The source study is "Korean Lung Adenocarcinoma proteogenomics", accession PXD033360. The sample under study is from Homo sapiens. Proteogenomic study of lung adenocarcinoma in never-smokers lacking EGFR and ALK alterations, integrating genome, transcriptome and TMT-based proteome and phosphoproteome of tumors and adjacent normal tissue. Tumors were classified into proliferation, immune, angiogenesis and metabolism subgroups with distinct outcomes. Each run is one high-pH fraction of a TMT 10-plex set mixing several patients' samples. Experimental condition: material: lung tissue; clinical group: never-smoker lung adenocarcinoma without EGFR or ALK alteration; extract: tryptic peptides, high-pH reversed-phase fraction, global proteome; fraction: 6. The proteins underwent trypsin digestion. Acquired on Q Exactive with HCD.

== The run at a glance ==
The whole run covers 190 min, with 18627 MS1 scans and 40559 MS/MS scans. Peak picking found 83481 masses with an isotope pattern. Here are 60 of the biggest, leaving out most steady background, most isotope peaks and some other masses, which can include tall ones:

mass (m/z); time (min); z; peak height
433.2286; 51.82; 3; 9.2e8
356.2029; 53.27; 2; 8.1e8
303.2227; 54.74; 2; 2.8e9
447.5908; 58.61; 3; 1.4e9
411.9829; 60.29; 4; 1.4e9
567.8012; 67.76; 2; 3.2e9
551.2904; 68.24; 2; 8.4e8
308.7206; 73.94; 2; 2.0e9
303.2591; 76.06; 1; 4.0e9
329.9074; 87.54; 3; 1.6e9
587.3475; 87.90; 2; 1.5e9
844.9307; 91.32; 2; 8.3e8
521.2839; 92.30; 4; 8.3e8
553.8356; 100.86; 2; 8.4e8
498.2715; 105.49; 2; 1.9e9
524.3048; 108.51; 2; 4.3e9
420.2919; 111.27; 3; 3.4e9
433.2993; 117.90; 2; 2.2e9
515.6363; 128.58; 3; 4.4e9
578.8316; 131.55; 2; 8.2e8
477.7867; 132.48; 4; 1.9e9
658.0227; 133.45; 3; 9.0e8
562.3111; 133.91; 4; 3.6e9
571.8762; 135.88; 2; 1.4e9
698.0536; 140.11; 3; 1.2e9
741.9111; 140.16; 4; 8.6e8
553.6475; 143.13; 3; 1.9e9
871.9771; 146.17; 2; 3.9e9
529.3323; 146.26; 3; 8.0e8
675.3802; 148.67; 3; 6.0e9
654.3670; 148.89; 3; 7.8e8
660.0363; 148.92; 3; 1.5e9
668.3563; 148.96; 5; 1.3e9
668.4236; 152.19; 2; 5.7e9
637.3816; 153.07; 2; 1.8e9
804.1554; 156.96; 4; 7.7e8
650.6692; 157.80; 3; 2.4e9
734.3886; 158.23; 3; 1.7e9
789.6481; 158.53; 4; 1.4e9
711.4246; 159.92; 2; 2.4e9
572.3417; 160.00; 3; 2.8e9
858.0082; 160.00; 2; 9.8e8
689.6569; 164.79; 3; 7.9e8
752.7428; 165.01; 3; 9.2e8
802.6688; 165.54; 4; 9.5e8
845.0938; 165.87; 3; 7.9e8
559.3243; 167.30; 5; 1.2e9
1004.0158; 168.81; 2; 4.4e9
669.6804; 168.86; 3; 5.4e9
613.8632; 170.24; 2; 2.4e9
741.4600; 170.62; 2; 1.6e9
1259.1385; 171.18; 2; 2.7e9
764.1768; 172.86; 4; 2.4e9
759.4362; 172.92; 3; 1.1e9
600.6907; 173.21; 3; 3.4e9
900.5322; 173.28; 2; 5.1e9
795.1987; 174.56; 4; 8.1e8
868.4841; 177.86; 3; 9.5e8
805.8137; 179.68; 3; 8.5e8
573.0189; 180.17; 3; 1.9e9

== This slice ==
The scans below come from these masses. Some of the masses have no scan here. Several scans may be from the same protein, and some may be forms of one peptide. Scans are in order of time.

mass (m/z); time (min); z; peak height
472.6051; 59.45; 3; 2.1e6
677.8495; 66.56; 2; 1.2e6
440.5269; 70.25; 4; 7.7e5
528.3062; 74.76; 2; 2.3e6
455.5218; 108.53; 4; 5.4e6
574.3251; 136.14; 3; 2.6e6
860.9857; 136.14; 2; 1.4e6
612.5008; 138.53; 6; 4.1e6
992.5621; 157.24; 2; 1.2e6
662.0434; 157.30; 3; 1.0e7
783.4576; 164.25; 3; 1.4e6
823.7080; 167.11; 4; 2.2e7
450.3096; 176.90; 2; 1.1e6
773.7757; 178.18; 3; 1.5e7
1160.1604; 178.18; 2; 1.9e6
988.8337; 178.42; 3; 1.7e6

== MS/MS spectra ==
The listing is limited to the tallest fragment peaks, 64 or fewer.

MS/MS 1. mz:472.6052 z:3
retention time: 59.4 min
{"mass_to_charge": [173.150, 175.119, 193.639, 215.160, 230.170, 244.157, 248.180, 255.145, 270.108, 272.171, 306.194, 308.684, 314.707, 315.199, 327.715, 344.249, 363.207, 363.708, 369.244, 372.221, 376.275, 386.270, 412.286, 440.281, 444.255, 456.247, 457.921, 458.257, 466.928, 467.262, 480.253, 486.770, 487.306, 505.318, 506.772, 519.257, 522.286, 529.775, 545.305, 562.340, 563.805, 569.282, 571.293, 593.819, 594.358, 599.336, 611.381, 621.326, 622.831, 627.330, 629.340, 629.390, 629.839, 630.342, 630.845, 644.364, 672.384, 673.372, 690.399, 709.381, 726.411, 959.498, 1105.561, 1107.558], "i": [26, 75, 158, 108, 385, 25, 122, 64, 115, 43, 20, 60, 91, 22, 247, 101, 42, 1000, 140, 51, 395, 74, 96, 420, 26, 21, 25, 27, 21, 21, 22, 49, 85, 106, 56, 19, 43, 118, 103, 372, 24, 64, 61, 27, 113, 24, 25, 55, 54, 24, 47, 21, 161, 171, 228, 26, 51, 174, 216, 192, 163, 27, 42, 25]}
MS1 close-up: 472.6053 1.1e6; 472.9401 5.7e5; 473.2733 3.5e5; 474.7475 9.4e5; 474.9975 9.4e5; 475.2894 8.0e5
Call: (tmt)-RAPGDQGEK(tmt)
Chance of being right: 0.99
Peaks accounted for:
- b5(2+), 363.708
- b2-17, 440.281
- y1, 376.275
- tag ion, 230.170
- y3, 562.340
- y4, 690.399
- b5-17, 709.381
- y4-17, 673.372
- b5, 726.411
- b1(2+), 193.639
- internal PGD, 270.108
- b4-17, 594.358
- y2, 505.318
- y2-18, 487.306
- b1, 386.270
- y4-18, 672.384
- y7, 959.498
- y2-18(2+), 244.157
- b4, 611.381
- y7(2+), 480.253
- precursor-17(3+) isotope, 467.262
- b7(2+), 456.247
- precursor-17(3+), 466.928
- b4(2+), 306.194

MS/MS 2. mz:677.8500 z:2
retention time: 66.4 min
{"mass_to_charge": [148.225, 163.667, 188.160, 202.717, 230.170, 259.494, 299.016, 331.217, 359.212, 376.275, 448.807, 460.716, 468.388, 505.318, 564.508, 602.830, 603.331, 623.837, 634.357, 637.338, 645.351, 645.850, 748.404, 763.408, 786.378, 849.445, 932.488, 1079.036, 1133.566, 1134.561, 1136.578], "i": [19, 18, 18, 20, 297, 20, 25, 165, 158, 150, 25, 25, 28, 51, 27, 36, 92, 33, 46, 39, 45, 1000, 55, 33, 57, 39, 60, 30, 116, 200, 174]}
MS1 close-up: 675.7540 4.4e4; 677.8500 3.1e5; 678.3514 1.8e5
Call: (tmt)-EM(ox)TNEEK(tmt)
Chance of being right: 0.99
Peaks accounted for:
- precursor-64(2+), 645.850
- tag ion, 230.170
- a1, 331.217
- b1, 359.212
- y1, 376.275
- y6-64, 932.488
- b5-64, 786.378
- y4, 748.404
- y2, 505.318
- y3, 634.357
- y5, 849.445

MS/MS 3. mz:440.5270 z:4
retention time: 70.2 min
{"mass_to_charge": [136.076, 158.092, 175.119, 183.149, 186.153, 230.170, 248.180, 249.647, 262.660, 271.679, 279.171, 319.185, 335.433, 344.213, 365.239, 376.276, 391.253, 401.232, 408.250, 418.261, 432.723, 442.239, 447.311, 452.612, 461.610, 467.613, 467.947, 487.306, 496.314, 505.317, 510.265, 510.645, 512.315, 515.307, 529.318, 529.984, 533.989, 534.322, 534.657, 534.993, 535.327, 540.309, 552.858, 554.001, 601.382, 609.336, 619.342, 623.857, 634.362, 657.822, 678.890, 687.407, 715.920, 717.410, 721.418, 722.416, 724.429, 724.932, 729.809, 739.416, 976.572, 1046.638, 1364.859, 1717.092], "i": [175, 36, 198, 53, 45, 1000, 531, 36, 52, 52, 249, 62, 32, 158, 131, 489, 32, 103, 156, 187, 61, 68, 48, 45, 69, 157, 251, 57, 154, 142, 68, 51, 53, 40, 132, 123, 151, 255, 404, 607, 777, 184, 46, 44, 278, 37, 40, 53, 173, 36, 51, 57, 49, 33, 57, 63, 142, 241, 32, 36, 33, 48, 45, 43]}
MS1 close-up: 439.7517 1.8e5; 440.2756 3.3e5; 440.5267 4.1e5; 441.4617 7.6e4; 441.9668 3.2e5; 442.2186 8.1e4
Call: (tmt)-NGRPLK(tmt)EEK(tmt) via the M+1 peak
Chance of being right: 0.99
Peaks accounted for:
- tag ion, 230.170
- y1, 376.276
- y6(2+), 601.382
- b3(2+), 279.171
- b3-17, 540.309
- y3, 634.362
- b1, 344.213
- y4(2+), 496.314
- y2, 505.317
- b2, 401.232
- b8(3+), 461.610
- b4-17(2+), 319.185
- y2-18, 487.306
- y5(2+), 552.858

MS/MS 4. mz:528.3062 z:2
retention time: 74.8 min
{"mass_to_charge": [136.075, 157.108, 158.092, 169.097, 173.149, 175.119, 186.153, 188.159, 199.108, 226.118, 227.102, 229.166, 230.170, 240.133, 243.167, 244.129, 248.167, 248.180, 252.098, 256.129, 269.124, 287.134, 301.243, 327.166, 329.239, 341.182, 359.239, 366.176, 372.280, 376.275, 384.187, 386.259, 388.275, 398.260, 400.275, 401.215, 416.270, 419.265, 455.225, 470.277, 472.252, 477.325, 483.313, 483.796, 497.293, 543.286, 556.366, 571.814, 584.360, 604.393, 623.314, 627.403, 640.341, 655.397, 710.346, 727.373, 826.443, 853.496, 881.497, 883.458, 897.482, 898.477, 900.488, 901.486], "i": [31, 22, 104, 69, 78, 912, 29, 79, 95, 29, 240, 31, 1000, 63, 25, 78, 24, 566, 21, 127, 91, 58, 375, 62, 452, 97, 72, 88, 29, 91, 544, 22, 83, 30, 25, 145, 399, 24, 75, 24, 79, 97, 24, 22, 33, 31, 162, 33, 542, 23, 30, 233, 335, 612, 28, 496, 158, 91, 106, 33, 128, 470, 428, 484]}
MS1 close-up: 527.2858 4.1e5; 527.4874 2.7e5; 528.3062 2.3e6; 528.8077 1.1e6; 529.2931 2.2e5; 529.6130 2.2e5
Call: (tmt)-VSPAAPER
Chance of being right: 0.99
Peaks accounted for:
- tag ion, 230.170
- y1, 175.119
- b5, 655.397
- y3-17, 384.187
- b4, 584.360
- y7, 727.373
- b1, 329.239
- b2, 416.270
- a1, 301.243
- y6, 640.341
- internal PE, 227.102
- a5, 627.403
- a4, 556.366
- y3, 401.215
- internal SPA, 256.129
- b7, 881.497
- y1-17, 158.092
- internal PE-28, 199.108
- a7, 853.496
- a2, 388.275
- y4, 472.252
- y4-17, 455.225
- internal PA, 169.097
- internal PAA, 240.133
- internal SPAA, 327.166
- y2-17, 287.134
- y5, 543.286
- b2-18, 398.260
- y6-17, 623.314
- y7-17, 710.346
- y1-18, 157.108

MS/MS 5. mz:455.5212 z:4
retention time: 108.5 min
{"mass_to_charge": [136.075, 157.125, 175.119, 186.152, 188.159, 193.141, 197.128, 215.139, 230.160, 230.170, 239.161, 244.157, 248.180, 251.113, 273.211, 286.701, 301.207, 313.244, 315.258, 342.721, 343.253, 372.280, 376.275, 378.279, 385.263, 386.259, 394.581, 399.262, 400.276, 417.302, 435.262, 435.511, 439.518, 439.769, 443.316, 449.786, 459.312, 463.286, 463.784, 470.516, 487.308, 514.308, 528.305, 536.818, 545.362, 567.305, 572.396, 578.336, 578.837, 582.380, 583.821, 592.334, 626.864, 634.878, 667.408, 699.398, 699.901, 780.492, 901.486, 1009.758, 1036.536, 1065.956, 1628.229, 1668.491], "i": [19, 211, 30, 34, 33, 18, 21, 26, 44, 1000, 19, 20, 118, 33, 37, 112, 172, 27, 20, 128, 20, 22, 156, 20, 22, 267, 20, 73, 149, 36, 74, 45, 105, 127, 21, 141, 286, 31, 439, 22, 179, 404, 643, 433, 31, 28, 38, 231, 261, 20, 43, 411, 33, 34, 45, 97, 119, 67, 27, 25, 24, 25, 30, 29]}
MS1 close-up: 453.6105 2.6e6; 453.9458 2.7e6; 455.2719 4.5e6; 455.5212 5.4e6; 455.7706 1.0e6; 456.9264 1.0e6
Call: (tmt)-AVQRLEEQLM(ox)K(tmt)
Chance of being right: 0.90
Peaks accounted for:
- tag ion, 230.170
- b7(2+), 528.305
- b6(2+), 463.784
- b8(2+), 592.334
- y2-64, 459.312
- b1, 301.207
- y1, 376.275
- b2, 400.276
- b4(2+), 342.721
- precursor-64(4+) isotope, 439.769
- precursor-64(4+), 439.518
- b5(2+), 399.262
- b5-17, 780.492
- b4-17, 667.408
- b8-17(2+), 583.821
- y3-64, 572.396
- a1, 273.211
- a2, 372.280

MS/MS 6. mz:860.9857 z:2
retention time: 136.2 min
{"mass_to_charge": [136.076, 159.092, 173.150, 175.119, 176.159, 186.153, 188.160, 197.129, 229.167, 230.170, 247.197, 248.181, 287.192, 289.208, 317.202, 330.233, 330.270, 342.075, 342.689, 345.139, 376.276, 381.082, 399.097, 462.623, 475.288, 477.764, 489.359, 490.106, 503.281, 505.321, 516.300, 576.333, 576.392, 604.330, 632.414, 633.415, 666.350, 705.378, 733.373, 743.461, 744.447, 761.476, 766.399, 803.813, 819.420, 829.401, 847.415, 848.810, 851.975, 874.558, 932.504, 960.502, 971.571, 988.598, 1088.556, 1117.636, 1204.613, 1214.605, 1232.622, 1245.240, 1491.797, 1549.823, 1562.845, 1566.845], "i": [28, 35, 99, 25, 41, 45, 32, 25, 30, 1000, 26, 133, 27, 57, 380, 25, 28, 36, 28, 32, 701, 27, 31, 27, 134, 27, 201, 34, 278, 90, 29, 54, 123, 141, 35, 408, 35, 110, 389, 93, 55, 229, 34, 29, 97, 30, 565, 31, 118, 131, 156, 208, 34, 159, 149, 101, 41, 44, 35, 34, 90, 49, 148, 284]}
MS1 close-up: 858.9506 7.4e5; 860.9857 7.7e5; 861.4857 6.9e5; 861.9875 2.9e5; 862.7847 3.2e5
Call: (tmt)-SWTENIQGSIK(tmt)
Chance of being right: 0.99
Peaks accounted for:
- tag ion, 230.170
- y1, 376.276
- b5, 847.415
- y4, 633.415
- b4, 733.373
- b1, 317.202
- b2, 503.281
- y5, 761.476
- b6, 960.502
- y2, 489.359
- y7, 988.598
- a6, 932.504
- b7, 1088.556
- b3, 604.330
- a2, 475.288
- y6, 874.558
- y3, 576.392
- precursor-18(2+), 851.975
- a4, 705.378
- y8, 1117.636
- a5, 819.420
- y5-18, 743.461
- a1, 289.208
- y5-17, 744.447
- a3, 576.333
- b9-18, 1214.605
- a9, 1204.613
- immonium W, 159.092
- b9, 1232.622
- y7-17, 971.571
- internal TEN, 345.139
- b5-18, 829.401

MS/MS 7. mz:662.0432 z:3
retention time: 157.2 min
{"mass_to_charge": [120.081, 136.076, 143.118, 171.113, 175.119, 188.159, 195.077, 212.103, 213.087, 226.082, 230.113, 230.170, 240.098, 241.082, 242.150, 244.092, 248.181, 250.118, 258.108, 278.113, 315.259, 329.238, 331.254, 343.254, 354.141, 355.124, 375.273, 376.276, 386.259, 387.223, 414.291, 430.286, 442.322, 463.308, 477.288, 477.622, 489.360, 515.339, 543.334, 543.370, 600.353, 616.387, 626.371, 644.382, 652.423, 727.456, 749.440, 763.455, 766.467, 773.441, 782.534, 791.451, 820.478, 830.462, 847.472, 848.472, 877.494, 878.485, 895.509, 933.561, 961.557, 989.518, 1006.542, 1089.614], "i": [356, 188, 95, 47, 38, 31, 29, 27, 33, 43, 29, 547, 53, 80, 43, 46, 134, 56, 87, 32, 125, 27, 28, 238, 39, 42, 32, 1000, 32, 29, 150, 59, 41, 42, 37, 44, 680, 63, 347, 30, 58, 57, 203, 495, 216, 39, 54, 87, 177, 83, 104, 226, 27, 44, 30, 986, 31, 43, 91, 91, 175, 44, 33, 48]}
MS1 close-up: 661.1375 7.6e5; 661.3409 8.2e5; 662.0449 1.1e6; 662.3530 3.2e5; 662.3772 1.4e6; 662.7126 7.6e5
Call: (tmt)-IAETFGLQENYIK(tmt)
Chance of being right: 0.99
Peaks accounted for:
- y1, 376.276
- b6, 848.472
- y2, 489.360
- tag ion, 230.170
- b4, 644.382
- immonium F, 120.081
- b3, 543.334
- b1, 343.254
- b5, 791.451
- y3, 652.423
- b4-18, 626.371
- immonium Y, 136.076
- y4, 766.467
- b7, 961.557
- b2, 414.291
- a1, 315.259
- internal GL-28, 143.118
- y5, 895.509
- a7, 933.561
- internal QE, 258.108
- a5, 763.455
- b5-18, 773.441
- a3, 515.339
- a4, 616.387
- internal NY-28, 250.118
- y4-17, 749.440
- internal QE-18, 240.098
- b8, 1089.614
- internal GL, 171.113
- internal EN, 244.092
- b6-18, 830.462
- internal LQ, 242.150
- internal EN-18, 226.082
- y5-17, 878.485
- y6-17, 1006.542
- internal NY, 278.113
- y5-18, 877.494
- internal QE-28, 230.113
- a6, 820.478

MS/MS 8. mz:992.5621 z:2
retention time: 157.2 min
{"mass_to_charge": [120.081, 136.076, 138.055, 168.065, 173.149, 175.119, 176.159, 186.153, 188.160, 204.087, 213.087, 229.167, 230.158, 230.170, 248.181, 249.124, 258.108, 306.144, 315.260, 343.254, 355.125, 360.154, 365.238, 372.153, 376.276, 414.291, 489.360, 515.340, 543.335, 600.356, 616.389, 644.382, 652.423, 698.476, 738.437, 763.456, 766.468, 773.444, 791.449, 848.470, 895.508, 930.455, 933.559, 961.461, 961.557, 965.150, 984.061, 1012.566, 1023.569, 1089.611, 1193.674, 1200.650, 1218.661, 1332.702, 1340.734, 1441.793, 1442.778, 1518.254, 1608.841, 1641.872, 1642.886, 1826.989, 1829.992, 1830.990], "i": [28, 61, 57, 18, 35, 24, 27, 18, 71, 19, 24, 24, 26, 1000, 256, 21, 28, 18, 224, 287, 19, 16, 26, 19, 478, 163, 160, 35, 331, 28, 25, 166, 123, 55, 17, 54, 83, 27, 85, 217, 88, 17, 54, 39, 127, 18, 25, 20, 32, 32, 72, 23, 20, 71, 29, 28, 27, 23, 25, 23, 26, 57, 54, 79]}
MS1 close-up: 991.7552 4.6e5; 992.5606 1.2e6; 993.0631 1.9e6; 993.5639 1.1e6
The same neutral mass as scan 7, at another charge and at about the same time. Recurring here: scan 7's b6, b7, b8, y1, y2, y3, y4 and y5.
Call: (tmt)-IAETFGLQENYIK(tmt)
Chance of being right: 0.99
Peaks accounted for:
- tag ion, 230.170
- y1, 376.276
- b3, 543.335
- b1, 343.254
- a1, 315.260
- b6, 848.470
- b4, 644.382
- b2, 414.291
- y2, 489.360
- b7, 961.557
- y3, 652.423
- y5, 895.508
- b5, 791.449
- y4, 766.468
- y8, 1193.674
- b10, 1332.702
- immonium Y, 136.076
- a7, 933.559
- a5, 763.456
- a3, 515.340
- b8, 1089.611
- y6, 1023.569
- y9, 1340.734
- y10, 1441.793
- internal QE, 258.108
- immonium F, 120.081
- b5-18, 773.444
- y12 isotope, 1642.886
- b12, 1608.841
- a4, 616.389
- y12, 1641.872
- b9-18, 1200.650
- internal TF, 249.124
- b9, 1218.661
- internal QEN, 372.153
- internal TFG, 306.144

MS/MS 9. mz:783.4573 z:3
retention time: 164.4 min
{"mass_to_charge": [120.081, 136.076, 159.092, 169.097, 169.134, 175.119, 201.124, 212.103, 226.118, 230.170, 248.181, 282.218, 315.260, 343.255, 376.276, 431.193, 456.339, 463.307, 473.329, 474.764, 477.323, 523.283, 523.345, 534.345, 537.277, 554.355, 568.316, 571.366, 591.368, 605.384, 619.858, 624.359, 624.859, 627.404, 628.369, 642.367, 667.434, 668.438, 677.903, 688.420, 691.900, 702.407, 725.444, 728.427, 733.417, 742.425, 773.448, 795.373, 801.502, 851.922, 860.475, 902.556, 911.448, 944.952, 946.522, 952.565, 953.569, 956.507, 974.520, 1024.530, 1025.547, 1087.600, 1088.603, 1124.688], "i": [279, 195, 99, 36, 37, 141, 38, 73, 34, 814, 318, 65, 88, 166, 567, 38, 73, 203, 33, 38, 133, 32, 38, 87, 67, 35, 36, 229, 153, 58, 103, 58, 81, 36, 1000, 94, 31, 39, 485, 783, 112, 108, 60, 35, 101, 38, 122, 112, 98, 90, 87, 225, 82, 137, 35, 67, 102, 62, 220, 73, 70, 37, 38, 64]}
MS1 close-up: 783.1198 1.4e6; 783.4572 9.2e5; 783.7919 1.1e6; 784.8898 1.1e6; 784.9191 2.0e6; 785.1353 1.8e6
Call: (tmt)-ILDMASNIM(ox)IVTLPGASK(tmt)
Chance of being right: 0.90
Peaks accounted for:
- tag ion, 230.170
- y5, 688.420
- y1, 376.276
- b3, 571.366
- y7, 902.556
- b7, 974.520
- y2, 463.307
- b1, 343.255
- y4, 591.368
- b5, 773.448
- b4, 702.407
- y6, 801.502
- a1, 315.260
- b6, 860.475
- y3, 534.345
- b2, 456.339
- b7-18, 956.507
- internal LDMA, 431.193
- b8 isotope, 1088.603
- b8, 1087.600
- a7, 946.522
- internal PGA, 226.118

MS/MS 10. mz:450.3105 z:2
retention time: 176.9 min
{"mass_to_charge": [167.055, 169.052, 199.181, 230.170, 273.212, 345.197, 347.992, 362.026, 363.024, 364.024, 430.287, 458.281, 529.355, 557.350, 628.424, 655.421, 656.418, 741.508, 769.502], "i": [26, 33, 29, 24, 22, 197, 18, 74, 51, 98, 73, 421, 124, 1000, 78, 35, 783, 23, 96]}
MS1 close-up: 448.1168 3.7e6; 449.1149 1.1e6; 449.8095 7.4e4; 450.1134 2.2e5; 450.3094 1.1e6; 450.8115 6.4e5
Call: none found

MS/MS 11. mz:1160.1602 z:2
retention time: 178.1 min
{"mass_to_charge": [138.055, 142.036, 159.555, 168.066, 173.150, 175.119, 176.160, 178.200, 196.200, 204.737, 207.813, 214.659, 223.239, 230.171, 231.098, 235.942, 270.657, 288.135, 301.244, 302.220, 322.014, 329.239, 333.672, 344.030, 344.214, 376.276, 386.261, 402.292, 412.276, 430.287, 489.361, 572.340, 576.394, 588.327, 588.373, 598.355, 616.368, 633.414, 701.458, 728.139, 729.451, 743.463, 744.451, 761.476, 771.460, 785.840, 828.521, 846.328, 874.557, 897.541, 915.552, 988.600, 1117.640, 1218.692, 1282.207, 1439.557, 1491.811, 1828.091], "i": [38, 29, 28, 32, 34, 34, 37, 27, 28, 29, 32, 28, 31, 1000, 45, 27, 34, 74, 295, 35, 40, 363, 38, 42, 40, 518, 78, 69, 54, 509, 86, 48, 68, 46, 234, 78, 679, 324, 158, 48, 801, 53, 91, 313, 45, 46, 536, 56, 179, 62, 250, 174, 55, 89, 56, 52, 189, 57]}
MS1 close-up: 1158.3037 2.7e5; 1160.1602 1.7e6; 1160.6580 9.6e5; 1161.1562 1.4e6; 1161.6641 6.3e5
Compared with scan 6, this peptide measures about 598.35 Da heavier. Shared peaks include that scan's y1, y2, y3, y4, y5, y6, y7 and y8. Moved by the same mass: that scan's b1 to 915.552 (b6 here).
Call: (tmt)-VTWLVSWTENIQGSIK(tmt)
Chance of being right: 0.99
Peaks accounted for:
- tag ion, 230.171
- b4, 729.451
- b3, 616.368
- b5, 828.521
- y1, 376.276
- b2, 430.287
- b1, 329.239
- y4, 633.414
- y5, 761.476
- a1, 301.244
- b6, 915.552
- a3, 588.373
- y11, 1491.811
- y6, 874.557
- y7, 988.600
- a4, 701.458
- y5-17, 744.451
- y9, 1218.692
- y2, 489.361
- b3-18, 598.355
- internal TW, 288.135
- a2, 402.292
- y3, 576.394
- b6-18, 897.541
- y8, 1117.640
- b2-18, 412.276
- y5-18, 743.463
- internal TE, 231.098

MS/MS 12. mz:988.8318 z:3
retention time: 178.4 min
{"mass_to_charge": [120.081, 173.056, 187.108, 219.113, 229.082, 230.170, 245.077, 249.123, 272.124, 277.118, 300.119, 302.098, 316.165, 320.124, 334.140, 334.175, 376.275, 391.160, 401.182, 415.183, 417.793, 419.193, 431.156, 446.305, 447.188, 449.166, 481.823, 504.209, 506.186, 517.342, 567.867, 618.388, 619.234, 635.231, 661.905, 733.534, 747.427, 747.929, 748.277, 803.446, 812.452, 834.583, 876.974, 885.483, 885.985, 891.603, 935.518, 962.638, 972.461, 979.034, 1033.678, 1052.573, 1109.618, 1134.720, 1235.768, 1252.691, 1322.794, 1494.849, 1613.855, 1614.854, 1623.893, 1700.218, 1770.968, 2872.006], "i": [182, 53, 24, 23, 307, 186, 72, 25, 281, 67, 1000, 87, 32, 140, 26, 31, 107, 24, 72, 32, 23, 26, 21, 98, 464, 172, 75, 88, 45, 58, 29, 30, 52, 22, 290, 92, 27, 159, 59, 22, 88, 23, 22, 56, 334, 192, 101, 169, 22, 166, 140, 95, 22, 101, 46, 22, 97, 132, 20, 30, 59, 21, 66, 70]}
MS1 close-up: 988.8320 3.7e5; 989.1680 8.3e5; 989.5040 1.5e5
Call: (ac)-ADAFGDELFSVFEGDSTTAAGTK(tmt)K(tmt)
Chance of being right: 0.99
Peaks accounted for:
- b3, 300.119
- b4, 447.188
- y13(2+), 885.985
- b2, 229.082
- y9(2+), 661.905
- a3, 272.124
- y4, 891.603
- tag ion, 230.170
- immonium F, 120.081
- internal FGDE, 449.166
- y5, 962.638
- y15(2+), 979.034
- y11(2+), 747.929
- y6, 1033.678
- internal FGD, 320.124
- y11, 1494.849
- y1, 376.275
- y14(2+), 935.518
- y7, 1134.720
- y4(2+), 446.305
- y9, 1322.794
- y16(2+), 1052.573
- y2, 733.534
- y12(2+), 812.452
- b5, 504.209
- internal GDE, 302.098
- y5(2+), 481.823
- internal DE, 245.077
- internal FE, 277.118
- y13, 1770.968
- b7, 748.277
- y12, 1623.893
- y6(2+), 517.342
- internal GD, 173.056
- b6, 619.234
- y8, 1235.768
- internal GDEL, 415.183
- internal FSV-18, 316.165
- internal FSV, 334.175
- y8(2+), 618.388
- y7(2+), 567.867
- a4, 419.193
- internal DAF, 334.140
- internal FE-28, 249.123
- internal DAFG, 391.160
- internal SV, 187.108
- y3(2+), 417.793
- y3, 834.583
- internal AF, 219.113
- y12-18(2+), 803.446
- y13-18(2+), 876.974

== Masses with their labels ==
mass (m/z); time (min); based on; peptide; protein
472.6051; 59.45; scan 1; (tmt)-RAPGDQGEK(tmt); MCAM
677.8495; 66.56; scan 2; (tmt)-EM(ox)TNEEK(tmt); TOP1
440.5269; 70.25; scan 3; (tmt)-NGRPLK(tmt)EEK(tmt) via the M+1 peak; MCAM
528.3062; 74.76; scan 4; (tmt)-VSPAAPER; MCAM
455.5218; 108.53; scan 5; (tmt)-AVQRLEEQLM(ox)K(tmt); TOP1
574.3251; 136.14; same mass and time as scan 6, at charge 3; (tmt)-SWTENIQGSIK(tmt); TOP1
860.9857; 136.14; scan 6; (tmt)-SWTENIQGSIK(tmt); TOP1
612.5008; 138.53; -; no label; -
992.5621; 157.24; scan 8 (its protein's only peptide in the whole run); (tmt)-IAETFGLQENYIK(tmt); NUB1 (rests on one peptide)
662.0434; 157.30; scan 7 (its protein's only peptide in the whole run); (tmt)-IAETFGLQENYIK(tmt); NUB1 (rests on one peptide)
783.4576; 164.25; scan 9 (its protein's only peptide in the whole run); (tmt)-ILDMASNIM(ox)IVTLPGASK(tmt); GBP4 (rests on one peptide)
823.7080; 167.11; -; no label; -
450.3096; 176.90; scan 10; no label; -
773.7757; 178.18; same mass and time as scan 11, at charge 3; (tmt)-VTWLVSWTENIQGSIK(tmt); TOP1
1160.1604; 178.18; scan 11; (tmt)-VTWLVSWTENIQGSIK(tmt); TOP1
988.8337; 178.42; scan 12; (ac)-ADAFGDELFSVFEGDSTTAAGTK(tmt)K(tmt); MTREX

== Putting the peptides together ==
- Scans 1, 3 and 4: 3 peptides of Cell surface glycoprotein MUC18 (MCAM, P43121). These scans cover residues 177-185, 348-355 and 632-640 of its 646 residues.
- Scans 2, 5, 6 and 11: 4 peptides of DNA topoisomerase 1 (TOP1, P11387). These scans cover residues 285-291, 410-425 and 690-700 of its 765 residues.